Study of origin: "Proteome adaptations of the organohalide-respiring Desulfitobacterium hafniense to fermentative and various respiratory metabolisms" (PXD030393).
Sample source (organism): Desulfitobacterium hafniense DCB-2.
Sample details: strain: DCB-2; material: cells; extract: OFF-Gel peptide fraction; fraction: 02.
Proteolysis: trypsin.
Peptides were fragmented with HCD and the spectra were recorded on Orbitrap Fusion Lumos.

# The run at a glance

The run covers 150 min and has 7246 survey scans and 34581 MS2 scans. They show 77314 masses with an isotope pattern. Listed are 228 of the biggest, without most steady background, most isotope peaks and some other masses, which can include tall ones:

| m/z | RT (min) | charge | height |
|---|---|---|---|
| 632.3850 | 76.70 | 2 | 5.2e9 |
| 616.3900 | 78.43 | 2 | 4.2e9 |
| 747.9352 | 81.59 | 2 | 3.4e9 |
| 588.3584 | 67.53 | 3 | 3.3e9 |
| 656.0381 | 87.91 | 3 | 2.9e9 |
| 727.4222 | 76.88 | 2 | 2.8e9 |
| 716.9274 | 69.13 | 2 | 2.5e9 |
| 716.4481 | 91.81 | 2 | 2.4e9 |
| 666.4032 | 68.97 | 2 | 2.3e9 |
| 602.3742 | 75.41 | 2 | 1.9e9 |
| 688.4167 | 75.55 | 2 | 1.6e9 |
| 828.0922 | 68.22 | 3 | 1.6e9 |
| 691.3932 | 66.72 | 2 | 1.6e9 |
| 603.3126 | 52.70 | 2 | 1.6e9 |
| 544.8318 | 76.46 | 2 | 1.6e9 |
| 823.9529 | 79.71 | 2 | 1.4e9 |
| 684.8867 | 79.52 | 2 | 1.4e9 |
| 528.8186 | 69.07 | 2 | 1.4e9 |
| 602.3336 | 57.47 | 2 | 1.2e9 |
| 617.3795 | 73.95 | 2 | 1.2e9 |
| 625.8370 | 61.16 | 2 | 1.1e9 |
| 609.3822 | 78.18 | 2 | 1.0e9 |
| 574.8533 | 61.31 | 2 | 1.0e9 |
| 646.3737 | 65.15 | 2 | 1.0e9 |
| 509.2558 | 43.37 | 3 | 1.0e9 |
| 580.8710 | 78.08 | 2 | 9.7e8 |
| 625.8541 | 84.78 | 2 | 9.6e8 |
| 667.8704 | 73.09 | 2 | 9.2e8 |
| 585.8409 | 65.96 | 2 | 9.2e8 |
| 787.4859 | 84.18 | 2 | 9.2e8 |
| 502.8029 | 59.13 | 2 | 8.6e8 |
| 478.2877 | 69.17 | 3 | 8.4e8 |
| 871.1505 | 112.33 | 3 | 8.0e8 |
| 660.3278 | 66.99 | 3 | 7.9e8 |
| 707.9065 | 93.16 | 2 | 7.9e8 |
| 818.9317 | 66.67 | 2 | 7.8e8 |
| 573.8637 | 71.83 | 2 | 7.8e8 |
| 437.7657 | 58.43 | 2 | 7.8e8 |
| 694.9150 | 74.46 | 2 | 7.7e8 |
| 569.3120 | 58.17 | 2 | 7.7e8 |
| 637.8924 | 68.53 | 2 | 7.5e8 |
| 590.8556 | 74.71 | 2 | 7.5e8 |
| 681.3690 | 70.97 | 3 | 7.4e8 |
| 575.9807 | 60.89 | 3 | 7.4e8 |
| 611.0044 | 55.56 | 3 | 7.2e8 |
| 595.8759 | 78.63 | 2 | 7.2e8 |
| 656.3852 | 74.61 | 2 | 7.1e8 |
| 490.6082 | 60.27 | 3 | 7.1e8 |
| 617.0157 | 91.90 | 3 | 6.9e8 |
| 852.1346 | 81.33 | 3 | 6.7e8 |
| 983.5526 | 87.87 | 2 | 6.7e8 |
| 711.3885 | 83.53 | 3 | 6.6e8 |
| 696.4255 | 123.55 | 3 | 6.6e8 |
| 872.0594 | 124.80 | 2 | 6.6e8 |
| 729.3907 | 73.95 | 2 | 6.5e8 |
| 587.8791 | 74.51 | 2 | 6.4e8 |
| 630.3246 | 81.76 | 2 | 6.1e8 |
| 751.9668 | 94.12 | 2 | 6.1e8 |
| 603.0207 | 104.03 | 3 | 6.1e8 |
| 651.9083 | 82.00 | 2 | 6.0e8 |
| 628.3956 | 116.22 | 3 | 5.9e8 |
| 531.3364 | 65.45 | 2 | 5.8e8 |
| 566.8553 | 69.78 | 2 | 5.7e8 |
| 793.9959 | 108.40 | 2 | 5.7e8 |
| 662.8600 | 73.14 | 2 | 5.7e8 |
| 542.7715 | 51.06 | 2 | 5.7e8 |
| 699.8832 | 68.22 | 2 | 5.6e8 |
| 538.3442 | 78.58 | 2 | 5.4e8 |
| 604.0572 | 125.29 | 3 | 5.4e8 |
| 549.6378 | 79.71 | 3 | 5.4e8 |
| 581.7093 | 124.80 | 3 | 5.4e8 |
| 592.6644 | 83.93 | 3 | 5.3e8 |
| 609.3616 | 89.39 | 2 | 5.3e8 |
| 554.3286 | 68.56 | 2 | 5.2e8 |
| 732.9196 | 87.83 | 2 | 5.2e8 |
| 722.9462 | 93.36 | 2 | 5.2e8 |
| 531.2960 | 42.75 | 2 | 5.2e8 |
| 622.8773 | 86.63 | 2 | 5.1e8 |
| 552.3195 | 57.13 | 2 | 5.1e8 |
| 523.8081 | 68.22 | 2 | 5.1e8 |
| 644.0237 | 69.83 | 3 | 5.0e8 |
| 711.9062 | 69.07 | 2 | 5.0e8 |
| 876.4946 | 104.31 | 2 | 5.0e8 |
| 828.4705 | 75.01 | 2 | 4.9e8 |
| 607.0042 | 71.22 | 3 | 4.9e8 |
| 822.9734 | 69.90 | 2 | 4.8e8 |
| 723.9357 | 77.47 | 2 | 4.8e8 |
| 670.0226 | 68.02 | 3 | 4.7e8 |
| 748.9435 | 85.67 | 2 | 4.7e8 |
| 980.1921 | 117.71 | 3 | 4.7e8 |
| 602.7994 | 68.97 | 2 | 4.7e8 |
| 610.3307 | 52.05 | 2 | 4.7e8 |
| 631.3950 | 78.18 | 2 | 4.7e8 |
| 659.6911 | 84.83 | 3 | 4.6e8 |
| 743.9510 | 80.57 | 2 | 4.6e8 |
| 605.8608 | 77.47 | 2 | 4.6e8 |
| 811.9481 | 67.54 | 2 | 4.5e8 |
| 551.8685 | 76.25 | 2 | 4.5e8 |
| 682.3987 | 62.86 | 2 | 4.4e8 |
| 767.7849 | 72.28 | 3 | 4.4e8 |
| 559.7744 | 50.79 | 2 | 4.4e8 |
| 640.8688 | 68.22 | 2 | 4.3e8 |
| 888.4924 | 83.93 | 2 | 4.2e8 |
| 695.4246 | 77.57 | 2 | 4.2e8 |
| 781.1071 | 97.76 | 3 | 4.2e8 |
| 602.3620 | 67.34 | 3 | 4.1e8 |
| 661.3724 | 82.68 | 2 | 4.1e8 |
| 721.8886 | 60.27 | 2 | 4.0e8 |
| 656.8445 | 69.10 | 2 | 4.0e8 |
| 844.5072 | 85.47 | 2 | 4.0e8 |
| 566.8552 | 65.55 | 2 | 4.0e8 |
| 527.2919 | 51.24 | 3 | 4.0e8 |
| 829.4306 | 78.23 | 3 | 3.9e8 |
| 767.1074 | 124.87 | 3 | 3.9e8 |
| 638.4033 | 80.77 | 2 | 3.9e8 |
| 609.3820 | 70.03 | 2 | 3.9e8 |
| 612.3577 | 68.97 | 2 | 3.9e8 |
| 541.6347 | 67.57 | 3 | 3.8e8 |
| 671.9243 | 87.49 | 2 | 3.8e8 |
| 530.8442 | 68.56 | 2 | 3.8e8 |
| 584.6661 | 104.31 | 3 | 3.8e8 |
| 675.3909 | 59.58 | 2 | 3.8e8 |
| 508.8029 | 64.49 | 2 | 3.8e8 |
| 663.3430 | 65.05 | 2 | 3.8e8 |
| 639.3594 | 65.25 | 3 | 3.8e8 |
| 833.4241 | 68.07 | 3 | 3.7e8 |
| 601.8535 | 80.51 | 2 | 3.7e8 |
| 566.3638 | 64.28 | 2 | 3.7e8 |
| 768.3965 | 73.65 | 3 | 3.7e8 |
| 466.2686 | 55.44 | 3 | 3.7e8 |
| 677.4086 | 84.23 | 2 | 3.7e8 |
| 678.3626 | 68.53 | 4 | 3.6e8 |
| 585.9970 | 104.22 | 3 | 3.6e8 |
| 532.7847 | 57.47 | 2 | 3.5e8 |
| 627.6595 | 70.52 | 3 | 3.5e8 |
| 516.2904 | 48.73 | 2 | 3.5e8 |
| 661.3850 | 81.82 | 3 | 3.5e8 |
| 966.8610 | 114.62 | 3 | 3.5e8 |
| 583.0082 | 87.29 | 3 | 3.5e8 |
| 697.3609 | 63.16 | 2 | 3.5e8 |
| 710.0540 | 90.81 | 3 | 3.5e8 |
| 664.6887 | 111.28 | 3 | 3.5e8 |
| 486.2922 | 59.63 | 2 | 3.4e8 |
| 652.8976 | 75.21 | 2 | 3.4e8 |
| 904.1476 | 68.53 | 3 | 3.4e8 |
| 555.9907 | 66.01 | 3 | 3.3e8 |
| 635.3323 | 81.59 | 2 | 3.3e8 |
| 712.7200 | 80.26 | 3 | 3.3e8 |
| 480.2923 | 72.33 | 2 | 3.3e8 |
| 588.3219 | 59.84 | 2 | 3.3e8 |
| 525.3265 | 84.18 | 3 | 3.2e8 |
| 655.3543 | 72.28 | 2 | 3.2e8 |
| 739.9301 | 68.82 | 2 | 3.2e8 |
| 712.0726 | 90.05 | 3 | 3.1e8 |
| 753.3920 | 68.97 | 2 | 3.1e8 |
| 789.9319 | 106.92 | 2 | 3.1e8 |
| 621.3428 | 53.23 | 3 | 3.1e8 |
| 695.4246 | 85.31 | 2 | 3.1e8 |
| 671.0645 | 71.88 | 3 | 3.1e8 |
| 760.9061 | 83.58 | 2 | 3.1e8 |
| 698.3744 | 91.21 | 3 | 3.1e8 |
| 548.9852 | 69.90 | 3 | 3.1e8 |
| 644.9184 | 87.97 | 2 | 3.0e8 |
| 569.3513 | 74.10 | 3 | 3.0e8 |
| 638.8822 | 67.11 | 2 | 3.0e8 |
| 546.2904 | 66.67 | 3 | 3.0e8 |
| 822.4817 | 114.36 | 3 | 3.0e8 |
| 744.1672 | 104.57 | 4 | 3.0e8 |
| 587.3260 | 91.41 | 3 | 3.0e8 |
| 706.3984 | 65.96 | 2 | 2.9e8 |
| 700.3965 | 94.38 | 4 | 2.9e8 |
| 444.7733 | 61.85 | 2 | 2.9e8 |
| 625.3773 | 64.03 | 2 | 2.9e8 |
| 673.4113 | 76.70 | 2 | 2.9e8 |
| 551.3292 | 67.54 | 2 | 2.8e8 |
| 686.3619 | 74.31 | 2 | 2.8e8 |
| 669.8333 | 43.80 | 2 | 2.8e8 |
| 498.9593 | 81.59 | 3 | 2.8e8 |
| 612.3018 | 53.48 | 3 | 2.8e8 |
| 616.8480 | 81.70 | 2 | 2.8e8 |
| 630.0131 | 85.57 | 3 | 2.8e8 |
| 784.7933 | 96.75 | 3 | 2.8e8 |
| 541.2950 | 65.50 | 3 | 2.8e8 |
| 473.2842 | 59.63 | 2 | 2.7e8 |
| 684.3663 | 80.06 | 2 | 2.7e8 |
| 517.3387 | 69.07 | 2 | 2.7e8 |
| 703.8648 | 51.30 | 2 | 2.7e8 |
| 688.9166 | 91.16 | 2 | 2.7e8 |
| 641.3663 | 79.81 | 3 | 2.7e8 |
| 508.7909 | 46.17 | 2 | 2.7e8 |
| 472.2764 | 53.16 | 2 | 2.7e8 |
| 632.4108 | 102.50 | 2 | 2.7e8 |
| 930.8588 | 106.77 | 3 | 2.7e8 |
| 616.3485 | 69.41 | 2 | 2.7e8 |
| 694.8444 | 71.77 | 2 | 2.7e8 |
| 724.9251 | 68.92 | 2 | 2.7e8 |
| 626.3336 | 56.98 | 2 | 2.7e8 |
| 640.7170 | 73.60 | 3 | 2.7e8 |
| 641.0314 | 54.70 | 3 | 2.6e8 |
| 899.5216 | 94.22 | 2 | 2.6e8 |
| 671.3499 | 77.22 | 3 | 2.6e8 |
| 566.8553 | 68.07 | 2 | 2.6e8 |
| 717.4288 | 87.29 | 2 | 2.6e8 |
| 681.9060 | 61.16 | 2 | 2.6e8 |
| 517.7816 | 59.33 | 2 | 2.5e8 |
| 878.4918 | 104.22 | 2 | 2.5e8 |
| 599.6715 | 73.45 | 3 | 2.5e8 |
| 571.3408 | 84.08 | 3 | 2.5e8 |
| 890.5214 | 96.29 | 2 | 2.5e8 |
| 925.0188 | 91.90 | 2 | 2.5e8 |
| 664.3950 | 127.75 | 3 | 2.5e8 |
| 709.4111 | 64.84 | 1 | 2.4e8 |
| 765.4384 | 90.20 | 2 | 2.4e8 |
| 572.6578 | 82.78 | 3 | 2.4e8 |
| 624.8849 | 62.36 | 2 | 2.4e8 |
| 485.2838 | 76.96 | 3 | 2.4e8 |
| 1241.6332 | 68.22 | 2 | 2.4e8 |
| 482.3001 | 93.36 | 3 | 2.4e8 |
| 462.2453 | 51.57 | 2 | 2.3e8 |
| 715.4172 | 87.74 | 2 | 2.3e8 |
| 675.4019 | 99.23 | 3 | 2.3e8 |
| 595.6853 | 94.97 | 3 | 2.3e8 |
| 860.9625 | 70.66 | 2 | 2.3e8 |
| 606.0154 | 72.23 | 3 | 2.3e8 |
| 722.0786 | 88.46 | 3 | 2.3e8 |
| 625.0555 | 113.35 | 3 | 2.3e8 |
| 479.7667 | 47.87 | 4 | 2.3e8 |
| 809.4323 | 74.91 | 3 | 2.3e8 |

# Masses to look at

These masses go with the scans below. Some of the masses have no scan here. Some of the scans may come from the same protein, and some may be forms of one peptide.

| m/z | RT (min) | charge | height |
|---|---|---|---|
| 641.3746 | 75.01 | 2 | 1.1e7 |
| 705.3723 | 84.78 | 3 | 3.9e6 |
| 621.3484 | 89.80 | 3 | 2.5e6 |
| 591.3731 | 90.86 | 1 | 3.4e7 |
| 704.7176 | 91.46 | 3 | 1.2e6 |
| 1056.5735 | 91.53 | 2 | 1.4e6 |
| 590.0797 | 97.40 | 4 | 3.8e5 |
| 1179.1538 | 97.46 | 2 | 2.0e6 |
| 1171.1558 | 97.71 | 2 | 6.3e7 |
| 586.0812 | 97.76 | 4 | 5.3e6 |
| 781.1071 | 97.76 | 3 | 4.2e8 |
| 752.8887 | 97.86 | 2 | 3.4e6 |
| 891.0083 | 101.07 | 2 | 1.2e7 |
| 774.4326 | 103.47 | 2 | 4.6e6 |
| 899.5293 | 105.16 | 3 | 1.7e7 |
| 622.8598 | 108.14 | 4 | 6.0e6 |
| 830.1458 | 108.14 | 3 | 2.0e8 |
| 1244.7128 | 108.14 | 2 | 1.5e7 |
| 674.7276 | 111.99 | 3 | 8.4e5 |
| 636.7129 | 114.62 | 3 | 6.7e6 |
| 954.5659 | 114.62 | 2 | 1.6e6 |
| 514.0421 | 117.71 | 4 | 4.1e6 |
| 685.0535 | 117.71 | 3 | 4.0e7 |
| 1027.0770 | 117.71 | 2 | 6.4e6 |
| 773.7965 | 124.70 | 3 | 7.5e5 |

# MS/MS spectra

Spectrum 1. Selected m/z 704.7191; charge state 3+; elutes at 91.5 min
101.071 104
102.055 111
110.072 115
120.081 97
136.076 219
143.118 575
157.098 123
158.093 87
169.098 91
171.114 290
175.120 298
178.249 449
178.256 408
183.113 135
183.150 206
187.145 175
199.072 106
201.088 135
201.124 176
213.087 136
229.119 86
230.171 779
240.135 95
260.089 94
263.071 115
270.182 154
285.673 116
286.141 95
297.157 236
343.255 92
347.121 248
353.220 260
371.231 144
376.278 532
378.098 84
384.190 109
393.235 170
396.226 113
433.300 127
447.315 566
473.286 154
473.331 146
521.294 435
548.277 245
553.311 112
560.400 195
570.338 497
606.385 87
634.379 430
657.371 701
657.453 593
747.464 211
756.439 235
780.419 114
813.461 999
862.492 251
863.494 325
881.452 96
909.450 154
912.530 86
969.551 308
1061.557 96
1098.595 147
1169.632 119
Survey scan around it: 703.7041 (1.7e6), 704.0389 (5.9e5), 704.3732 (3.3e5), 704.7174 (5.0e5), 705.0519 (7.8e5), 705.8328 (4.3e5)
Ions assigned: 175.120 y1 +R | 473.286 y4 +AQV | 570.338 y5 +P | 285.673 y5^2 | 657.371 y6 +S | 756.439 y7 +V | 813.461 y8 +G | 912.530 y9 +V | 969.551 y10 +G | 1098.595 y11 +E | 1169.632 y12 +A | 171.114 b2 +GI | 270.182 b3 +V | 371.231 b4 +T | 158.093 y1-NH3 | 553.311 y5-NH3 | 353.220 b4-H2O | 143.118 a2 | 260.089 internal SGD | 286.141 internal GDI | 297.157 internal PAQ | 347.121 internal SSGD | 384.190 internal SPAQ | 396.226 internal PAQV | 101.071 immonium Q | 102.055 immonium E
Ranking:
1. GIVTISSGDIAEGVGVSPAQVR [99%]
Protein: Redox-sensing transcriptional repressor Rex (rex, B8FVF9)

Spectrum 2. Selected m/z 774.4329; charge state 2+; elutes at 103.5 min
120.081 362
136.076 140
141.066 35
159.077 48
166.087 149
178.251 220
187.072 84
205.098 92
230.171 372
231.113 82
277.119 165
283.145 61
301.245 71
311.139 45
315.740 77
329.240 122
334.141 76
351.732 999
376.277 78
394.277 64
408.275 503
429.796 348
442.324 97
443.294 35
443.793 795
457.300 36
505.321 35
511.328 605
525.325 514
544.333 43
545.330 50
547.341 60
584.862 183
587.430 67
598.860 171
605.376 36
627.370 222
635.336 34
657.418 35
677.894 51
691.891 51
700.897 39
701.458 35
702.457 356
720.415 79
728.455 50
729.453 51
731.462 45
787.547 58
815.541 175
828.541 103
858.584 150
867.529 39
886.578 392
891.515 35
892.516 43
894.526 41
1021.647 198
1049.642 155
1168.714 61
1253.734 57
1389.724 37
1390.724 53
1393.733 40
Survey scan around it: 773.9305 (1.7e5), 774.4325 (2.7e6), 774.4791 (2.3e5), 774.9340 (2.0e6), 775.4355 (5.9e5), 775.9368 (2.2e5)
Ions assigned: 166.087 y1 +F | 587.430 b1 +[+229.1629]-K[+229.1629] | 702.457 b2 +D | 815.541 b3 +L | 886.578 b4 +A | 443.793 b4^2 | 1049.642 b5 +Y | 525.325 b5^2 | 598.860 b6^2 +F | 1253.734 b7 +G | 627.370 b7^2 | 691.891 b8^2 +E | 277.119 y2-H2O | 334.141 y3-H2O | 787.547 a3 | 858.584 a4 | 1021.647 a5 | 159.077 internal GE-CO | 187.072 internal GE | 205.098 internal FG | 283.145 internal YF-CO | 311.139 internal YF | 120.081 immonium F | 136.076 immonium Y | 230.171 cleaved tag
Ranking:
1. [+229.1629]-K[+229.1629]DLAYFGEF [99%]
Protein: Redox-sensing transcriptional repressor Rex (rex, B8FVF9)

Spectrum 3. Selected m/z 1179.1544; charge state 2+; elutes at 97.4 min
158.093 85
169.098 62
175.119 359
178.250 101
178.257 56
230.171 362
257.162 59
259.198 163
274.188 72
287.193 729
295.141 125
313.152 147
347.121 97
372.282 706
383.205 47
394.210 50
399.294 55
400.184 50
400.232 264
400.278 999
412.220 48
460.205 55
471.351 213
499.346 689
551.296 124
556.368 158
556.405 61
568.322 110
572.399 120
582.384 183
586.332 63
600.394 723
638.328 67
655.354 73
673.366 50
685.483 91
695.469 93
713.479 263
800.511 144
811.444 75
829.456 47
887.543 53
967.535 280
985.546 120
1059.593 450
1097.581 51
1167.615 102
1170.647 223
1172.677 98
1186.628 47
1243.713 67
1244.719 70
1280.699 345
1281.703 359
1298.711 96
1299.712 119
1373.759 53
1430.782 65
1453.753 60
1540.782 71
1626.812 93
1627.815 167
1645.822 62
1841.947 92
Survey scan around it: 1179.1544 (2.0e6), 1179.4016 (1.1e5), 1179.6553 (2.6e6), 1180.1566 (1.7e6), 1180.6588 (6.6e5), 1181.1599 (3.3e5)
Ions assigned: 175.119 y1 +R | 274.188 y2 +V | 586.332 y5 +P[+15.9949]AQ | 673.366 y6 +S | 829.456 y8 +GV | 985.546 y10 +GV | 1298.711 y13 +IAE | 287.193 b1 +[+229.1629]-G | 400.278 b2 +I | 499.346 b3 +V | 600.394 b4 +T | 713.479 b5 +I | 800.511 b6 +S | 887.543 b7 +S | 1059.593 b9 +GD | 1172.677 b10 +I | 1243.713 b11 +A | 158.093 y1-NH3 | 257.162 y2-NH3 | 655.354 y6-H2O | 811.444 y8-H2O | 967.535 y10-H2O | 1167.615 y12-H2O | 1280.699 y13-H2O | 1626.812 y17-H2O | 1841.947 y19-NH3 | 582.384 b4-H2O | 695.469 b5-H2O | 259.198 a1 | 372.282 a2 | 471.351 a3 | 572.399 a4 | 685.483 a5 | 1170.647 precursor-NH3^2 | 313.152 internal P[+15.9949]AQ | 347.121 internal SSGD | 400.184 internal SP[+15.9949]AQ | 412.220 internal P[+15.9949]AQV | 230.171 cleaved tag | 1244.719 b11 isotope | 1281.703 y13-H2O isotope | 1299.712 y13 isotope | 1627.815 y17-H2O isotope
Ranking:
1. [+229.1629]-GIVTISSGDIAEGVGVSP[+15.9949]AQVR [70%]
2. other [30%]
Protein: Redox-sensing transcriptional repressor Rex (rex, B8FVF9), if the peptide is right

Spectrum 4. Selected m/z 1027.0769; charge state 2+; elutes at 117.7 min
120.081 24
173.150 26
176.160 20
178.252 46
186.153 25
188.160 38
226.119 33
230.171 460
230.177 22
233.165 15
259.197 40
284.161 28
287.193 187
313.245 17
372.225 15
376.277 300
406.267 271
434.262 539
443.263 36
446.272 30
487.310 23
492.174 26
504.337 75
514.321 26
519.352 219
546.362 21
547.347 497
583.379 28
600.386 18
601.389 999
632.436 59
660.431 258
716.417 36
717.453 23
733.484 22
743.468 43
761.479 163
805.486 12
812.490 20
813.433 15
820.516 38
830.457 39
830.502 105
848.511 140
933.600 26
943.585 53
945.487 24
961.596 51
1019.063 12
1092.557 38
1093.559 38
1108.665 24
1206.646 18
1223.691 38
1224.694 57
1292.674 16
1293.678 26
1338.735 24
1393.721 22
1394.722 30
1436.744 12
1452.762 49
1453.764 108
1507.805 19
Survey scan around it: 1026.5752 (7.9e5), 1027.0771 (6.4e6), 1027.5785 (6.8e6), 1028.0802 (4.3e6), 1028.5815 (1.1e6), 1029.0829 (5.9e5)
Ions assigned: 376.277 y1 +K[+229.1629] | 504.337 y2 +Q | 601.389 y3 +P | 716.417 y4 +D | 830.457 y5 +N | 945.487 y6 +D | 1092.557 y7 +F | 1292.674 y9 +SI | 1393.721 y10 +T | 287.193 b1 +[+229.1629]-G | 434.262 b2 +F | 547.347 b3 +I | 660.431 b4 +I | 761.479 b5 +T | 848.511 b6 +S | 961.596 b7 +I | 1108.665 b8 +F | 1223.691 b9 +D | 1452.762 b11 +ND | 487.310 y2-NH3 | 583.379 y3-H2O | 813.433 y5-NH3 | 743.468 b5-H2O | 830.502 b6-H2O | 943.585 b7-H2O | 259.197 a1 | 406.267 a2 | 519.352 a3 | 632.436 a4 | 733.484 a5 | 820.516 a6 | 933.600 a7 | 226.119 internal PQ | 492.174 internal FDND | 120.081 immonium F | 230.171 cleaved tag | 1093.559 y7 isotope | 1224.694 b9 isotope | 1394.722 y10 isotope
Ranking:
1. [+229.1629]-GFIITSIFDNDPQK[+229.1629] [99%]
Protein: Redox-sensing transcriptional repressor Rex (rex, B8FVF9)

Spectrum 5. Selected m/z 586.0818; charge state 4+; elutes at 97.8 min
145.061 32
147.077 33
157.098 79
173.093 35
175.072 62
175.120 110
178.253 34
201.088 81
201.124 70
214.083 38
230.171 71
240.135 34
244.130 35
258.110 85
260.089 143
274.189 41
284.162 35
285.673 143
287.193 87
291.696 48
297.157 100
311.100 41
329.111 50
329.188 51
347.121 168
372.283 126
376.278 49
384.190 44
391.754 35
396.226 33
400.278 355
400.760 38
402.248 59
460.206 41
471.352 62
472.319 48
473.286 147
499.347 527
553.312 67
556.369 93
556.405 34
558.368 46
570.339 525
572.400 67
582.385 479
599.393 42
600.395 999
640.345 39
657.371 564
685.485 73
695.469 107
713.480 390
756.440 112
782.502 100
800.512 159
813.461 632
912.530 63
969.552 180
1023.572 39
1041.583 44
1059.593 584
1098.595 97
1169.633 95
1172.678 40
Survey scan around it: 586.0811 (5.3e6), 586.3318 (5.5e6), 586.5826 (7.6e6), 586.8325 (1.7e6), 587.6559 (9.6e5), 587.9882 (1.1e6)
Relative to scan 1, this peptide measures about 229.16 Da heavier. Recurring here: that scan's y5^2, y6, y7, y8, y9, y10, y11 and y12. Moved by the same mass: that scan's b2 to 400.278, b3 to 499.347, b4 to 600.395.
Ions assigned: 175.120 y1 +R | 274.189 y2 +V | 402.248 y3 +Q | 473.286 y4 +A | 570.339 y5 +P | 285.673 y5^2 | 657.371 y6 +S | 329.188 y6^2 | 756.440 y7 +V | 813.461 y8 +G | 912.530 y9 +V | 969.552 y10 +G | 1098.595 y11 +E | 1169.633 y12 +A | 287.193 b1 +[+229.1629]-G | 400.278 b2 +I | 499.347 b3 +V | 600.395 b4 +T | 713.480 b5 +I | 800.512 b6 +S | 1059.593 b9 +SGD | 1172.678 b10 +I | 553.312 y5-NH3 | 640.345 y6-NH3 | 582.385 b4-H2O | 695.469 b5-H2O | 782.502 b6-H2O | 1041.583 b9-H2O | 372.283 a2 | 471.352 a3 | 572.400 a4 | 685.485 a5 | 145.061 internal SG | 147.077 internal SS-CO | 157.098 internal GV | 173.093 internal AE-CO | 175.072 internal SS | 201.088 internal AE | 201.124 internal VT | 244.130 internal GVS | 258.110 internal AEG | 260.089 internal SGD | 284.162 internal VSP | 297.157 internal PAQ | 347.121 internal SSGD | 384.190 internal SPAQ | 396.226 internal PAQV | 230.171 cleaved tag
Ranking:
1. [+229.1629]-GIVTISSGDIAEGVGVSPAQVR [99%]
Protein: Redox-sensing transcriptional repressor Rex (rex, B8FVF9)

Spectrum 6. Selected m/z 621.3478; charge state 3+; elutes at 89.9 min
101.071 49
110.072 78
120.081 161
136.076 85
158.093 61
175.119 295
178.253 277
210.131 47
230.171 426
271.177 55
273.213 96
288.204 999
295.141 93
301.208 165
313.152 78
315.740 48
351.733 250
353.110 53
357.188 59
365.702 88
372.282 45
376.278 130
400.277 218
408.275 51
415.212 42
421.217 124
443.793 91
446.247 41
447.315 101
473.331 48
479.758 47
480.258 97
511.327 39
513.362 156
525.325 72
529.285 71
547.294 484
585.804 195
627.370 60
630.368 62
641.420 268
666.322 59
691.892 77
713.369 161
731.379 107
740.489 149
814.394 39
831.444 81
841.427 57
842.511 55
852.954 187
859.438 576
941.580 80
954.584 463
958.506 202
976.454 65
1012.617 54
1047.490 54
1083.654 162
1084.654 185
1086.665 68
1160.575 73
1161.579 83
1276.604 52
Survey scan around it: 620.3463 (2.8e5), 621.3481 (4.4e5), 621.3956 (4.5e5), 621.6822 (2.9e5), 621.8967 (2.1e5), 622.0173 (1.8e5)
Against scan 2, this peptide measures about 314.17 Da heavier. Shared peaks include scan 2's b4^2, b5^2, b7^2 and b8^2. Shifted by that mass: scan 2's y1 to 480.258 (y4 here).
Ions assigned: 175.119 y1 +R | 480.258 y4 +FGT | 666.322 y6 +GE | 976.454 y8 +YF | 1047.490 y9 +A | 1160.575 y10 +L | 351.733 b2^2 +[+229.1629]-K[+229.1629]D | 408.275 b3^2 +L | 443.793 b4^2 +A | 525.325 b5^2 +Y | 627.370 b7^2 +FG | 691.892 b8^2 +E | 158.093 y1-NH3 | 120.081 immonium F | 136.076 immonium Y | 230.171 cleaved tag | 1161.579 y10 isotope
Ranking:
1. [+229.1629]-K[+229.1629]DLAYFGEFGTR [99%]
Protein: Redox-sensing transcriptional repressor Rex (rex, B8FVF9)

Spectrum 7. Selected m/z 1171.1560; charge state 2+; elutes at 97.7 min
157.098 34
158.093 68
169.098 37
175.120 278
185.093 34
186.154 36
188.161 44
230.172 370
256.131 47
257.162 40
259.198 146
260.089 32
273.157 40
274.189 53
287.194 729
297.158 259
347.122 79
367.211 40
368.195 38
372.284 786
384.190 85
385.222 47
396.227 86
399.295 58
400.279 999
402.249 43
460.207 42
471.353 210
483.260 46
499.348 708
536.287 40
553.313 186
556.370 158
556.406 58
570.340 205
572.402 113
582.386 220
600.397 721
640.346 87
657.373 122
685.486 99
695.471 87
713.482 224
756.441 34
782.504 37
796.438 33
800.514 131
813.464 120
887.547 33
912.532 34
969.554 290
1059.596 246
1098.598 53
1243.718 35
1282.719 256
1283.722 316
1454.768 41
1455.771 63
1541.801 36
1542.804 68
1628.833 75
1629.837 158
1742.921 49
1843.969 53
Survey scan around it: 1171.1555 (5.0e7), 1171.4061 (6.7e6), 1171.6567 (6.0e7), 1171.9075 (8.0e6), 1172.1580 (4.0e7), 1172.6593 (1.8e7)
The same neutral mass as scan 5, in a different charge state and at about the same time. The peaks in common include scan 5's y3, y5, y6, y7, y8, y9, y10 and y11.
Ions assigned: 175.120 y1 +R | 274.189 y2 +V | 402.249 y3 +Q | 570.340 y5 +PA | 657.373 y6 +S | 756.441 y7 +V | 813.464 y8 +G | 912.532 y9 +V | 969.554 y10 +G | 1098.598 y11 +E | 1282.719 y13 +IA | 1454.768 y15 +GD | 1541.801 y16 +S | 1628.833 y17 +S | 287.194 b1 +[+229.1629]-G | 400.279 b2 +I | 499.348 b3 +V | 600.397 b4 +T | 713.482 b5 +I | 800.514 b6 +S | 887.547 b7 +S | 1059.596 b9 +GD | 1243.718 b11 +IA | 158.093 y1-NH3 | 257.162 y2-NH3 | 385.222 y3-NH3 | 553.313 y5-NH3 | 640.346 y6-NH3 | 796.438 y8-NH3 | 582.386 b4-H2O | 695.471 b5-H2O | 782.504 b6-H2O | 259.198 a1 | 372.284 a2 | 471.353 a3 | 572.402 a4 | 685.486 a5 | 157.098 internal GV | 169.098 internal PA | 185.093 internal SP | 256.131 internal SPA | 260.089 internal SGD | 297.158 internal PAQ | 347.122 internal SSGD | 384.190 internal SPAQ | 396.227 internal PAQV | 230.172 cleaved tag | 1283.722 y13 isotope | 1455.771 y15 isotope
Ranking:
1. [+229.1629]-GIVTISSGDIAEGVGVSPAQVR [99%]
Protein: Redox-sensing transcriptional repressor Rex (rex, B8FVF9)

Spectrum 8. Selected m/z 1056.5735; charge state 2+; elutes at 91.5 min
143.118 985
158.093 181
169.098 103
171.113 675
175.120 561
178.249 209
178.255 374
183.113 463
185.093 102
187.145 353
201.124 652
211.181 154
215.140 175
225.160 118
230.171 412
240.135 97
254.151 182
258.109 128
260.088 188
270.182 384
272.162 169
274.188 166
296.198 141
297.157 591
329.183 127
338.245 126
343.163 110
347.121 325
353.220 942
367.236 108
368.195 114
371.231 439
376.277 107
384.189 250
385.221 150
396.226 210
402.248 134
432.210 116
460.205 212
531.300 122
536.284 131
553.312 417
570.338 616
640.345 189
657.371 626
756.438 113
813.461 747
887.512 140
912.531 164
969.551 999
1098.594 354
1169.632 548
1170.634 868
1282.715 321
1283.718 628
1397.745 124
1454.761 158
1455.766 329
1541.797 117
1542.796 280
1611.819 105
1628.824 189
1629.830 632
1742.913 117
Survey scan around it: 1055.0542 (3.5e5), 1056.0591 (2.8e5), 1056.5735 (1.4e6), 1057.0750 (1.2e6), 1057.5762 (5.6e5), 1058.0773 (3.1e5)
Same neutral mass as scan 1, in a different charge state and at about the same time. The peaks in common include scan 1's y5, y6, y7, y8, y9, y10, y11 and y12.
Ions assigned: 175.120 y1 +R | 274.188 y2 +V | 402.248 y3 +Q | 570.338 y5 +PA | 657.371 y6 +S | 756.438 y7 +V | 813.461 y8 +G | 912.531 y9 +V | 969.551 y10 +G | 1098.594 y11 +E | 1169.632 y12 +A | 1282.715 y13 +I | 1397.745 y14 +D | 1454.761 y15 +G | 1541.797 y16 +S | 1628.824 y17 +S | 171.113 b2 +GI | 270.182 b3 +V | 371.231 b4 +T | 1455.766 b16 | 1542.796 b17 +S | 158.093 y1-NH3 | 385.221 y3-NH3 | 553.312 y5-NH3 | 640.345 y6-NH3 | 353.220 b4-H2O | 143.118 a2 | 169.098 internal PA | 183.113 internal VT-H2O | 185.093 internal SP | 187.145 internal TI-CO | 201.124 internal VT | 215.140 internal TI | 258.109 internal AEG | 260.088 internal SGD | 297.157 internal PAQ | 343.163 internal EGVG | 347.121 internal SSGD | 384.189 internal SPAQ | 396.226 internal PAQV
Ranking:
1. GIVTISSGDIAEGVGVSPAQVR [99%]
Protein: Redox-sensing transcriptional repressor Rex (rex, B8FVF9)

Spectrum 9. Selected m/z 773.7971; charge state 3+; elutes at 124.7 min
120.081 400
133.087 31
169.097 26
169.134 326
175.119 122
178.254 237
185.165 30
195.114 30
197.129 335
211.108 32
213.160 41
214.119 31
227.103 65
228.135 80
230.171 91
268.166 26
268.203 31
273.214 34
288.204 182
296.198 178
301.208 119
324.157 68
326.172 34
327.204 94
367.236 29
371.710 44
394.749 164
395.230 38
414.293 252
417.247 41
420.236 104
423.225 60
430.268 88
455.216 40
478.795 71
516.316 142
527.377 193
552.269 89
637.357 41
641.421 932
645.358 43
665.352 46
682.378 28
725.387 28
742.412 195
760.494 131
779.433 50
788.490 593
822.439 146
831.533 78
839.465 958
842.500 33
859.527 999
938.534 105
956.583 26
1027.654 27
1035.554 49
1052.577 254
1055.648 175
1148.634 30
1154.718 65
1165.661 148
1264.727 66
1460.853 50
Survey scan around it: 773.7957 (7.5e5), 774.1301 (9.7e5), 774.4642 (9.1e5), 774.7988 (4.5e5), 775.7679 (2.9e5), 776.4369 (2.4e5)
Ions assigned: 175.119 y1 +R | 288.204 y2 +L | 417.247 y3 +E | 516.316 y4 +V | 645.358 y5 +E | 742.412 y6 +P | 371.710 y6^2 | 839.465 y7 +P | 420.236 y7^2 | 938.534 y8 +V | 1052.577 y9 +N | 1165.661 y10 +L | 1264.727 y11 +V | 1460.853 y13 +PV | 301.208 b1 +[+229.1629]-A | 414.293 b2 +I | 527.377 b3 +L | 641.421 b4 +N | 788.490 b5 +F | 859.527 b6 +A | 956.583 b7 +P | 1055.648 b8 +V | 1154.718 b9 +V | 725.387 y6-NH3 | 822.439 y7-NH3 | 1035.554 y9-NH3 | 1148.634 y10-NH3 | 842.500 b6-NH3 | 273.214 a1 | 760.494 a5 | 831.533 a6 | 1027.654 a8 | 169.097 internal AP | 169.134 internal PV-CO | 185.165 internal VL-CO | 195.114 internal PP | 197.129 internal PV | 213.160 internal VL | 214.119 internal NV | 227.103 internal PE | 228.135 internal LN | 268.166 internal APV | 296.198 internal PVV | 324.157 internal PPE | 326.172 internal PEV | 327.204 internal VLN | 367.236 internal APVV | 423.225 internal VPPE | 455.216 internal PEVE | 552.269 internal PPEVE | 665.352 internal PPEVEL | 120.081 immonium F | 230.171 cleaved tag
Ranking:
1. [+229.1629]-AILNFAPVVLNVPPEVELR [99%]
Protein: Redox-sensing transcriptional repressor Rex (rex, B8FVF9)

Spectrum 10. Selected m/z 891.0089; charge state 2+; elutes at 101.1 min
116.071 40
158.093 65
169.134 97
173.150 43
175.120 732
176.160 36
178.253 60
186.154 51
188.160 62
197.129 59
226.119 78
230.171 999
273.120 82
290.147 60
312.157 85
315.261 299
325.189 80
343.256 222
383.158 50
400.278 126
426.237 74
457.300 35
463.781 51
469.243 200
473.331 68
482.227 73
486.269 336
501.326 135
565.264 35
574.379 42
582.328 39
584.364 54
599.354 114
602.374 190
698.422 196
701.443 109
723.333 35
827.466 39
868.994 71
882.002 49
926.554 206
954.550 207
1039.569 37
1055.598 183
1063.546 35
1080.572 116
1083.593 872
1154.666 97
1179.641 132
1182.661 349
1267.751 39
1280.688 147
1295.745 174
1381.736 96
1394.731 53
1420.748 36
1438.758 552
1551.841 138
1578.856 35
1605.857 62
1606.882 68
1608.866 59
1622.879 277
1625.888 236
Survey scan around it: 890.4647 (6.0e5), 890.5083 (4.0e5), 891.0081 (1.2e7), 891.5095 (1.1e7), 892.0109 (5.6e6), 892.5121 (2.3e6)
Ions assigned: 175.120 y1 +R | 290.147 y2 +D | 486.269 y4 +PV | 599.354 y5 +L | 698.422 y6 +V | 827.466 y7 +E | 1080.572 y10 +N[-17.0265]GV | 1179.641 y11 +V | 1280.688 y12 +T | 1381.736 y13 +T | 1438.758 y14 +G | 343.256 b1 +[+229.1629]-I | 400.278 b2 +G | 501.326 b3 +T | 602.374 b4 +T | 701.443 b5 +V | 954.550 b8 +N[-17.0265]GV | 1083.593 b9 +E | 1182.661 b10 +V | 1295.745 b11 +L | 1606.882 b14 +PVD | 158.093 y1-NH3 | 273.120 y2-NH3 | 469.243 y4-NH3 | 582.328 y5-NH3 | 1063.546 y10-NH3 | 1420.748 y14-H2O | 584.364 b4-H2O | 315.261 a1 | 473.331 a3 | 574.379 a4 | 926.554 a8 | 1055.598 a9 | 1154.666 a10 | 1267.751 a11 | 882.002 precursor-H2O^2 | 169.134 internal PV-CO | 197.129 internal PV | 312.157 internal PVD | 383.158 internal N[-17.0265]GVE | 230.171 cleaved tag
Ranking:
1. [+229.1629]-IGTTVN[-17.0265]GVEVLPVDR [70%]
2. other [30%]
Protein: Redox-sensing transcriptional repressor Rex (rex, B8FVF9), if the peptide is right

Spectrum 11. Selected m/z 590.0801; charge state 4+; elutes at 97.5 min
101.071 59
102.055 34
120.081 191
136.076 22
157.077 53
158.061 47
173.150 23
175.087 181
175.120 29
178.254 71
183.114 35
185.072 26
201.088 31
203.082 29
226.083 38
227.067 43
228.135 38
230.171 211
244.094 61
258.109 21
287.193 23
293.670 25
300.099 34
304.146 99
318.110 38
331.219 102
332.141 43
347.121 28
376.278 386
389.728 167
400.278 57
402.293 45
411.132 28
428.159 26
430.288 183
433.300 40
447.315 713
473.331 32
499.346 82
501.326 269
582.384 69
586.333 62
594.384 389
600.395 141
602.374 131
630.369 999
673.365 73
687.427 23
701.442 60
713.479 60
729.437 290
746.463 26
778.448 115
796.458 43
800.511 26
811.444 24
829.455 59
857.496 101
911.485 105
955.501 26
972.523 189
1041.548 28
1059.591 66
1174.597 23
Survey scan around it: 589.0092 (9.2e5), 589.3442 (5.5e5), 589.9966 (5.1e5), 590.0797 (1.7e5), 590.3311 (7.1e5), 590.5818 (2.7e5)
Ions assigned: 175.120 y1 +R | 586.333 y5 | 293.670 y5^2 | 673.365 y6 +S | 829.455 y8 +GV | 287.193 b1 +[+229.1629]-G | 400.278 b2 +I | 499.346 b3 +V | 600.395 b4 +T | 713.479 b5 +I | 800.511 b6 +S | 1059.591 b9 +SGD | 811.444 y8-H2O | 582.384 b4-H2O | 101.071 immonium Q | 102.055 immonium E | 230.171 cleaved tag
Ranking:
1. [+229.1629]-GIVTISSGDIAEGVGVSP[+15.9949]AQVR [35%]
2. other [65%]
Protein: Redox-sensing transcriptional repressor Rex (rex, B8FVF9), if the peptide is right

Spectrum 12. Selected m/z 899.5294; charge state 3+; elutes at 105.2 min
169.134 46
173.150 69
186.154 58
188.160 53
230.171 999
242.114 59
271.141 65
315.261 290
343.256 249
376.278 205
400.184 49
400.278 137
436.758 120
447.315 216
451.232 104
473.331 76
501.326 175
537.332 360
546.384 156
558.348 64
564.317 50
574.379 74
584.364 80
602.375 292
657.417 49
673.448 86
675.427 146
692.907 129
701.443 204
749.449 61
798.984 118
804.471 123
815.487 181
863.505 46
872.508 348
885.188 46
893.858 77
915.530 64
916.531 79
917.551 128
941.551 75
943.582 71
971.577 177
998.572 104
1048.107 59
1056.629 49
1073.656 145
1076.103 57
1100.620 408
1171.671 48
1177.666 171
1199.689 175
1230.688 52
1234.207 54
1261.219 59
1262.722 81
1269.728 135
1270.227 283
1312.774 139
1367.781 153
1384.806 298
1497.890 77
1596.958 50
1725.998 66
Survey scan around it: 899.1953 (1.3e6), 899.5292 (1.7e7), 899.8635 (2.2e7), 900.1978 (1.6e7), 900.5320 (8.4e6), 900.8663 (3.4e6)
Ions assigned: 376.278 y1 +K[+229.1629] | 447.315 y2 +A | 546.384 y3 +V | 675.427 y4 +E | 804.471 y5 +E | 917.551 y6 +L | 1073.656 y7 +R | 537.332 y7^2 | 1384.806 y10 +PVD | 692.907 y10^2 | 1497.890 y11 +L | 749.449 y11^2 | 1596.958 y12 +V | 798.984 y12^2 | 1725.998 y13 +E | 863.505 y13^2 | 941.551 y15^2 +GV | 998.572 y16^2 +N | 1048.107 y17^2 +V | 1177.666 y20^2 +GTT | 343.256 b1 +[+229.1629]-I | 400.278 b2 +G | 501.326 b3 +T | 602.375 b4 +T | 701.443 b5 +V | 815.487 b6 +N | 872.508 b7 +G | 971.577 b8 +V | 1100.620 b9 +E | 1199.689 b10 +V | 1312.774 b11 +L | 1076.103 b18^2 | 657.417 y4-H2O | 1056.629 y7-NH3 | 1367.781 y10-NH3 | 584.364 b4-H2O | 315.261 a1 | 473.331 a3 | 574.379 a4 | 673.448 a5 | 943.582 a8 | 893.858 precursor-NH3^3 | 271.141 internal VNG | 400.184 internal NGVE | 230.171 cleaved tag
Ranking:
1. [+229.1629]-IGTTVNGVEVLPVDRLEEVAK[+229.1629] [99%]
Protein: Redox-sensing transcriptional repressor Rex (rex, B8FVF9)

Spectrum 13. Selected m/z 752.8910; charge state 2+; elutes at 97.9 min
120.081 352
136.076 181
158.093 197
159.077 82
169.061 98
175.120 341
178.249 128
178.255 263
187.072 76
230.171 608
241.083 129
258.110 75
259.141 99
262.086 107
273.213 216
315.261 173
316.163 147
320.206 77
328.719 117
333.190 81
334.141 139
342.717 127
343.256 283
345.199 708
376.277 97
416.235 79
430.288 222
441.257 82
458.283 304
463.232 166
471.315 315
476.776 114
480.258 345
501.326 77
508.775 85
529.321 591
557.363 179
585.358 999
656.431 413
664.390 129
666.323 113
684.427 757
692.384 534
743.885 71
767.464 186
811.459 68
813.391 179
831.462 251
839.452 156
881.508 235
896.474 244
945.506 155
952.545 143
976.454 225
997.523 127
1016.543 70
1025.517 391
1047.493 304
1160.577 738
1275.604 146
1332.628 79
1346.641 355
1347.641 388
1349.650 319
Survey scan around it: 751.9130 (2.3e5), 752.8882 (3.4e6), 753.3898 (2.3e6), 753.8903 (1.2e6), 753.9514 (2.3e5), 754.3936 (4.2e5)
Compared with scan 6, the neutral mass is about 357.25 Da lighter. The peaks in common include scan 6's y1, y4, y6, y8, y9 and y10.
Ions assigned: 175.120 y1 +R | 333.190 y3 +GT | 480.258 y4 +F | 666.323 y6 +GE | 813.391 y7 +F | 976.454 y8 +Y | 1047.493 y9 +A | 1160.577 y10 +L | 345.199 b1 +[+229.1629]-D | 458.283 b2 +L | 529.321 b3 +A | 692.384 b4 +Y | 839.452 b5 +F | 896.474 b6 +G | 1025.517 b7 +E | 158.093 y1-NH3 | 259.141 y2-NH3 | 316.163 y3-NH3 | 463.232 y4-NH3 | 430.288 a2 | 501.326 a3 | 664.390 a4 | 811.459 a5 | 997.523 a7 | 743.885 precursor-H2O^2 | 159.077 internal GT | 169.061 internal GE-H2O | 187.072 internal GE | 334.141 internal FGE | 120.081 immonium F | 136.076 immonium Y | 230.171 cleaved tag
Ranking:
1. [+229.1629]-DLAYFGEFGTR [99%]
Protein: Redox-sensing transcriptional repressor Rex (rex, B8FVF9)

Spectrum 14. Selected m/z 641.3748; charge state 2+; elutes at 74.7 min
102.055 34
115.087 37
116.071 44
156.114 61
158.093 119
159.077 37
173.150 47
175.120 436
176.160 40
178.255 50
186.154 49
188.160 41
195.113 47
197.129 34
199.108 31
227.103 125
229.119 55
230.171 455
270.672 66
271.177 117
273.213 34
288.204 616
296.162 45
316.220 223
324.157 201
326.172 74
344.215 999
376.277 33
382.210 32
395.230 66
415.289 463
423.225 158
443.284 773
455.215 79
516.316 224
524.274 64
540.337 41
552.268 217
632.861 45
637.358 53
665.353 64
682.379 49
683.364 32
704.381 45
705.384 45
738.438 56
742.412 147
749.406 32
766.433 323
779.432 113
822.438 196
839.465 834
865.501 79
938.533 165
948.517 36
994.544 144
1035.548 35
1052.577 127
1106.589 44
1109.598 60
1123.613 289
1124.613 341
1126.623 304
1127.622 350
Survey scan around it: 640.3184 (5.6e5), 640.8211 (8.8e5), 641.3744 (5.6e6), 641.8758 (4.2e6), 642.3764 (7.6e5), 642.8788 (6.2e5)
Against scan 9, this peptide measures about 1037.63 Da lighter. The peaks in common include that scan's y1, y2, y4, y6, y7 and y8.
Ions assigned: 175.120 y1 +R | 288.204 y2 +L | 516.316 y4 +VE | 742.412 y6 +PE | 839.465 y7 +P | 938.533 y8 +V | 344.215 b1 +[+229.1629]-N | 443.284 b2 +V | 540.337 b3 +P | 766.433 b5 +PE | 865.501 b6 +V | 994.544 b7 +E | 158.093 y1-NH3 | 271.177 y2-NH3 | 822.438 y7-NH3 | 749.406 b5-NH3 | 316.220 a1 | 415.289 a2 | 738.438 a5 | 632.861 precursor-NH3^2 | 195.113 internal PP | 197.129 internal VP | 199.108 internal PE-CO | 227.103 internal PE | 229.119 internal EV | 324.157 internal PPE | 326.172 internal PEV | 423.225 internal VPPE | 455.215 internal PEVE | 552.268 internal PPEVE | 665.353 internal PPEVEL | 102.055 immonium E | 230.171 cleaved tag
Ranking:
1. [+229.1629]-NVPPEVELR [99%]
Protein: Redox-sensing transcriptional repressor Rex (rex, B8FVF9)

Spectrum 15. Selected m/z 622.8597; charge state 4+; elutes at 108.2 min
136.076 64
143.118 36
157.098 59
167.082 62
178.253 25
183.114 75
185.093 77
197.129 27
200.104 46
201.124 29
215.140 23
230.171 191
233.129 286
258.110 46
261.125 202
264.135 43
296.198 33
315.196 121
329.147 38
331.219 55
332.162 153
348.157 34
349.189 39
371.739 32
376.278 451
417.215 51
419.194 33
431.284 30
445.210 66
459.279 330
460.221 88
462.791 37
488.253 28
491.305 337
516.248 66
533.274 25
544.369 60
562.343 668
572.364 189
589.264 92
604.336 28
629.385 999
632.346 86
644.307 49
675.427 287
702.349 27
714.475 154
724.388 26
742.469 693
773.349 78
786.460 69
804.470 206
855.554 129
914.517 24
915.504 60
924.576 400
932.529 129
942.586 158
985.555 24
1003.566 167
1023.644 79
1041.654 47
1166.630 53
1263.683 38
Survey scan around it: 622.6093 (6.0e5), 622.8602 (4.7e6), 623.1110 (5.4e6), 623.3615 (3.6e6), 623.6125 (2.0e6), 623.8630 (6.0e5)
Ions assigned: 376.278 y1 +K[+229.1629] | 491.305 y2 +D | 562.343 y3 +A | 675.427 y4 +I | 804.470 y5 +E | 932.529 y6 +Q | 1003.566 y7 +A | 1166.630 y8 +Y | 1263.683 y9 +P | 632.346 y9^2 | 724.388 y11^2 +PS | 331.219 b1 +[+229.1629]-T | 459.279 b2 +Q | 572.364 b3 +I | 629.385 b4 +G | 742.469 b5 +I | 855.554 b6 +I | 942.586 b7 +S | 1041.654 b8 +V | 786.460 y5-H2O | 914.517 y6-H2O | 915.504 y6-NH3 | 985.555 y7-H2O | 924.576 b7-H2O | 1023.644 b8-H2O | 431.284 a2 | 544.369 a3 | 714.475 a5 | 157.098 internal PS-CO | 167.082 internal PS-H2O | 183.114 internal IS-H2O | 185.093 internal PS | 197.129 internal VP | 200.104 internal AQ | 201.124 internal IS | 233.129 internal PY-CO | 258.110 internal QE | 261.125 internal PY | 329.147 internal AQE | 332.162 internal PYA | 348.157 internal SPY | 419.194 internal SPYA | 445.210 internal PSPY | 460.221 internal PYAQ | 516.248 internal PSPYA | 589.264 internal PYAQE | 644.307 internal PSPYAQ | 702.349 internal PYAQEI | 136.076 immonium Y | 230.171 cleaved tag
Ranking:
1. [+229.1629]-TQIGIISVPSPYAQEIADK[+229.1629] [99%]
Protein: Redox-sensing transcriptional repressor Rex (rex, B8FVF9)

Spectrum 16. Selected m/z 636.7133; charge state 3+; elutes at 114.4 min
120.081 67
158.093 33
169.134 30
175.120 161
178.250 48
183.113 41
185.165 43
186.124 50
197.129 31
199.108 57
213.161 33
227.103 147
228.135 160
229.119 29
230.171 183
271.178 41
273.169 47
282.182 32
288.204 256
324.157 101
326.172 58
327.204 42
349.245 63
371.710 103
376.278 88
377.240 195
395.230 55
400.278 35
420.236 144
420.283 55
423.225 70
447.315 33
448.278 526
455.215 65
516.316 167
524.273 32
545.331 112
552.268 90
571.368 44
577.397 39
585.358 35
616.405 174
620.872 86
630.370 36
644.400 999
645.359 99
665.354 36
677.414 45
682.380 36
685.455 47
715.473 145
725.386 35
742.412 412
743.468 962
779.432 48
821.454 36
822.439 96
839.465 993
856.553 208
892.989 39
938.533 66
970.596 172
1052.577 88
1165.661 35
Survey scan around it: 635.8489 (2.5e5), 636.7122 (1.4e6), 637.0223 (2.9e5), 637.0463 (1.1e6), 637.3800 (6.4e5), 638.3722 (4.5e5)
Relative to scan 9, this peptide measures about 411.25 Da lighter. Shared peaks include scan 9's y5, y6, y6^2, y7, y7^2, y8, y9 and y10. Moved by the same mass: scan 9's b5 to 377.240 (b1 here), b6 to 448.278 (b2 here), b7 to 545.331 (b3 here), b8 to 644.400 (b4 here), b9 to 743.468 (b5 here).
Ions assigned: 175.120 y1 +R | 288.204 y2 +L | 516.316 y4 +VE | 645.359 y5 +E | 742.412 y6 +P | 371.710 y6^2 | 839.465 y7 +P | 420.236 y7^2 | 938.533 y8 +V | 1052.577 y9 +N | 1165.661 y10 +L | 377.240 b1 +[+229.1629]-F | 448.278 b2 +A | 545.331 b3 +P | 644.400 b4 +V | 743.468 b5 +V | 856.553 b6 +L | 970.596 b7 +N | 158.093 y1-NH3 | 271.178 y2-NH3 | 725.386 y6-NH3 | 821.454 y7-H2O | 822.439 y7-NH3 | 349.245 a1 | 420.283 a2 | 616.405 a4 | 715.473 a5 | 169.134 internal PV-CO | 185.165 internal VL-CO | 197.129 internal PV | 199.108 internal PE-CO | 213.161 internal VL | 227.103 internal PE | 228.135 internal LN | 229.119 internal EV | 324.157 internal PPE | 326.172 internal PEV | 327.204 internal VLN | 423.225 internal VPPE | 455.215 internal PEVE | 552.268 internal PPEVE | 665.354 internal PPEVEL | 120.081 immonium F | 230.171 cleaved tag
Ranking:
1. [+229.1629]-FAPVVLNVPPEVELR [99%]
Protein: Redox-sensing transcriptional repressor Rex (rex, B8FVF9)

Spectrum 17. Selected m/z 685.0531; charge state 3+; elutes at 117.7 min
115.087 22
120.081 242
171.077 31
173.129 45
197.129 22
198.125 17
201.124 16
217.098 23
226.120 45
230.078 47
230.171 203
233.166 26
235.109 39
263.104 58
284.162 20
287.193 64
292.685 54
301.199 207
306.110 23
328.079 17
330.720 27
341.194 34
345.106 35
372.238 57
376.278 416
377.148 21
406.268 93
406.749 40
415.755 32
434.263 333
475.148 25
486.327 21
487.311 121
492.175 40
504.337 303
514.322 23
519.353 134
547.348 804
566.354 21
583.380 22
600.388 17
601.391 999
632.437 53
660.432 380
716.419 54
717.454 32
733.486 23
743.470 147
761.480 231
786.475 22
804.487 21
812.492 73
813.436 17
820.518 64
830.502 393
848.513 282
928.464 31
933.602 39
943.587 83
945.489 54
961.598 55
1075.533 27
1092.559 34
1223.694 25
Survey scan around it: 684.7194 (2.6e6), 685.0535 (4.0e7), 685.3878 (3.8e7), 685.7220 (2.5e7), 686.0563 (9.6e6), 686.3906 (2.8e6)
Same neutral mass as scan 4, at another charge and at about the same time. Recurring here: scan 4's b7, b9, y1, y2, y3, y4, y6 and y7.
Ions assigned: 376.278 y1 +K[+229.1629] | 504.337 y2 +Q | 601.391 y3 +P | 301.199 y3^2 | 716.419 y4 +D | 945.489 y6 +DN | 1092.559 y7 +F | 287.193 b1 +[+229.1629]-G | 434.263 b2 +F | 547.348 b3 +I | 660.432 b4 +I | 761.480 b5 +T | 848.513 b6 +S | 961.598 b7 +I | 1223.694 b9 +FD | 486.327 y2-H2O | 487.311 y2-NH3 | 583.380 y3-H2O | 292.685 y3-NH3^2 | 813.436 y5-NH3 | 928.464 y6-NH3 | 1075.533 y7-NH3 | 743.470 b5-H2O | 830.502 b6-H2O | 943.587 b7-H2O | 406.268 a2 | 519.353 a3 | 632.437 a4 | 733.486 a5 | 820.518 a6 | 933.602 a7 | 173.129 internal SI-CO | 198.125 internal PQ-CO | 201.124 internal SI | 226.120 internal PQ | 230.078 internal DN | 235.109 internal FD-CO | 263.104 internal FD | 345.106 internal DND | 377.148 internal FDN | 492.175 internal FDND | 120.081 immonium F | 230.171 cleaved tag
Ranking:
1. [+229.1629]-GFIITSIFDNDPQK[+229.1629] [99%]
Protein: Redox-sensing transcriptional repressor Rex (rex, B8FVF9)

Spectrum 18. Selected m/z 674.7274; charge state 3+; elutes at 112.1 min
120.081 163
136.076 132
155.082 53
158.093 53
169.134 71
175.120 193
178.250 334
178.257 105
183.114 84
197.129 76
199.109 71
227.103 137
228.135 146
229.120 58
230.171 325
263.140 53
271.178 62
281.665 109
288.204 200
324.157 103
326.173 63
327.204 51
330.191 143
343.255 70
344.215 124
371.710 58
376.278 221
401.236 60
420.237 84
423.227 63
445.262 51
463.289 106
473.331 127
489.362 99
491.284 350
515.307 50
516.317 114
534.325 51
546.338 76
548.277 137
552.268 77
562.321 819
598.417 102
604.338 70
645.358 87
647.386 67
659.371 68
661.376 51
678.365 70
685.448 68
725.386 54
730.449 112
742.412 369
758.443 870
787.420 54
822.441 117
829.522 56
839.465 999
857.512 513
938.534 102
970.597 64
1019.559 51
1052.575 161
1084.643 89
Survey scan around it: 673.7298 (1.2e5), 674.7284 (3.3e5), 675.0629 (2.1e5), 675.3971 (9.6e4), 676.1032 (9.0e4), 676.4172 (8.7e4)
Relative to scan 16, the neutral mass is about 114.04 Da heavier. Recurring here: that scan's y4, y5, y6, y6^2, y7, y7^2, y8 and y9. Moved by the same mass: that scan's b1 to 491.284 (b2 here), b2 to 562.321 (b3 here), b3 to 659.371 (b4 here), b4 to 758.443 (b5 here), b5 to 857.512 (b6 here).
Ions assigned: 175.120 y1 +R | 288.204 y2 +L | 516.317 y4 +VE | 645.358 y5 +E | 742.412 y6 +P | 371.710 y6^2 | 839.465 y7 +P | 420.237 y7^2 | 938.534 y8 +V | 1052.575 y9 +N | 344.215 b1 +[+229.1629]-N | 491.284 b2 +F | 562.321 b3 +A | 659.371 b4 +P | 758.443 b5 +V | 857.512 b6 +V | 970.597 b7 +L | 1084.643 b8 +N | 158.093 y1-NH3 | 271.178 y2-NH3 | 725.386 y6-NH3 | 822.441 y7-NH3 | 463.289 a2 | 534.325 a3 | 730.449 a5 | 829.522 a6 | 169.134 internal PV-CO | 197.129 internal PV | 199.109 internal PE-CO | 227.103 internal PE | 228.135 internal LN | 229.120 internal EV | 324.157 internal PPE | 326.173 internal PEV | 327.204 internal VLN | 423.227 internal VPPE | 552.268 internal PPEVE | 120.081 immonium F | 230.171 cleaved tag
Ranking:
1. [+229.1629]-NFAPVVLNVPPEVELR [99%]
Protein: Redox-sensing transcriptional repressor Rex (rex, B8FVF9)

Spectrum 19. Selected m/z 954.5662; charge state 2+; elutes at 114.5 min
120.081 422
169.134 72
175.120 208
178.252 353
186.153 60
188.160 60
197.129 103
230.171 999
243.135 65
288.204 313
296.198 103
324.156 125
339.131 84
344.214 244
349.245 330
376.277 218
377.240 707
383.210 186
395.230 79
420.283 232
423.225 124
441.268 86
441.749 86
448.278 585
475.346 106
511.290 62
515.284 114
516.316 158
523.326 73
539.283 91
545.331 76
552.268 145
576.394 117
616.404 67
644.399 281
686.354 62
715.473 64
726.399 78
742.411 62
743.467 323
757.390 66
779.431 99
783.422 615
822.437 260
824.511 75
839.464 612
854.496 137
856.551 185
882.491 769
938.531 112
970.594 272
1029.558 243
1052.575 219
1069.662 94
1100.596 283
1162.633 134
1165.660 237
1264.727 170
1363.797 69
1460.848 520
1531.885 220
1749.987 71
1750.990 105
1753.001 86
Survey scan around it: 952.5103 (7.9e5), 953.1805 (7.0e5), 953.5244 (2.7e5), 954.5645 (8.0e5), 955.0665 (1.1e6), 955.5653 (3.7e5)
Same neutral mass as scan 16, at another charge and at about the same time. Recurring here: scan 16's y1, y2, y4, y6, y7, y8, y9 and y10.
Ions assigned: 175.120 y1 +R | 288.204 y2 +L | 516.316 y4 +VE | 742.411 y6 +PE | 839.464 y7 +P | 938.531 y8 +V | 1052.575 y9 +N | 1165.660 y10 +L | 1264.727 y11 +V | 1363.797 y12 +V | 1460.848 y13 +P | 1531.885 y14 +A | 377.240 b1 +[+229.1629]-F | 448.278 b2 +A | 545.331 b3 +P | 644.399 b4 +V | 743.467 b5 +V | 856.551 b6 +L | 970.594 b7 +N | 1069.662 b8 +V | 822.437 y7-NH3 | 349.245 a1 | 420.283 a2 | 616.404 a4 | 715.473 a5 | 169.134 internal PV-CO | 197.129 internal PV | 243.135 internal EL | 296.198 internal PVV | 324.156 internal PPE | 423.225 internal VPPE | 523.326 internal PVVLN | 552.268 internal PPEVE | 120.081 immonium F | 230.171 cleaved tag
Ranking:
1. [+229.1629]-FAPVVLNVPPEVELR [99%]
Protein: Redox-sensing transcriptional repressor Rex (rex, B8FVF9)

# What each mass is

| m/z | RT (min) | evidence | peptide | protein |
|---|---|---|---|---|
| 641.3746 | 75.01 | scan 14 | [+229.1629]-NVPPEVELR | rex |
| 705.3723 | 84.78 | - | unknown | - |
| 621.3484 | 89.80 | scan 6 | [+229.1629]-K[+229.1629]DLAYFGEFGTR | rex |
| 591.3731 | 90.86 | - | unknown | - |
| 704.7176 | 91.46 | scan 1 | GIVTISSGDIAEGVGVSPAQVR | rex |
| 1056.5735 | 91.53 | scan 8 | GIVTISSGDIAEGVGVSPAQVR | rex |
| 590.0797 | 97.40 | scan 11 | [+229.1629]-GIVTISSGDIAEGVGVSP[+15.9949]AQVR (only a guess) | rex, if the peptide is right |
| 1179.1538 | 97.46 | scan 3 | [+229.1629]-GIVTISSGDIAEGVGVSP[+15.9949]AQVR (uncertain) | rex, if the peptide is right |
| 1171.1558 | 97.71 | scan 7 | [+229.1629]-GIVTISSGDIAEGVGVSPAQVR | rex |
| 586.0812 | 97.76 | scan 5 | [+229.1629]-GIVTISSGDIAEGVGVSPAQVR | rex |
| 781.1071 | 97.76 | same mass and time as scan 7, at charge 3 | [+229.1629]-GIVTISSGDIAEGVGVSPAQVR | rex |
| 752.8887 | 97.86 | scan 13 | [+229.1629]-DLAYFGEFGTR | rex |
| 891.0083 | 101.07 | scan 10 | [+229.1629]-IGTTVN[-17.0265]GVEVLPVDR (uncertain) | rex, if the peptide is right |
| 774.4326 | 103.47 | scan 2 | [+229.1629]-K[+229.1629]DLAYFGEF | rex |
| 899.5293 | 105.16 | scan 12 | [+229.1629]-IGTTVNGVEVLPVDRLEEVAK[+229.1629] | rex |
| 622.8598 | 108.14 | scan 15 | [+229.1629]-TQIGIISVPSPYAQEIADK[+229.1629] | rex |
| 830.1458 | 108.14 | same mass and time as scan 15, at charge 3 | [+229.1629]-TQIGIISVPSPYAQEIADK[+229.1629] | rex |
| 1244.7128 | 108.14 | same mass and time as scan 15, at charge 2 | [+229.1629]-TQIGIISVPSPYAQEIADK[+229.1629] | rex |
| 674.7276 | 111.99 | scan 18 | [+229.1629]-NFAPVVLNVPPEVELR | rex |
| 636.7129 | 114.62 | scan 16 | [+229.1629]-FAPVVLNVPPEVELR | rex |
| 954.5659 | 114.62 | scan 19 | [+229.1629]-FAPVVLNVPPEVELR | rex |
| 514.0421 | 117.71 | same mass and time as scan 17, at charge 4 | [+229.1629]-GFIITSIFDNDPQK[+229.1629] | rex |
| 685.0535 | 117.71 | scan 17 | [+229.1629]-GFIITSIFDNDPQK[+229.1629] | rex |
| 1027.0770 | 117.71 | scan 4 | [+229.1629]-GFIITSIFDNDPQK[+229.1629] | rex |
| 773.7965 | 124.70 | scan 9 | [+229.1629]-AILNFAPVVLNVPPEVELR | rex |

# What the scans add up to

- Scans 1, 2, 4, 5, 6, 7, 8, 9, 12, 13, 14, 15, 16, 17, 18 and 19: 11 peptides of Redox-sensing transcriptional repressor Rex (rex, B8FVF9). These scans cover residues 28-61, 108-142, 146-164 and 172-190 of its 210 residues. Scans 3, 10 and 11 may belong here too.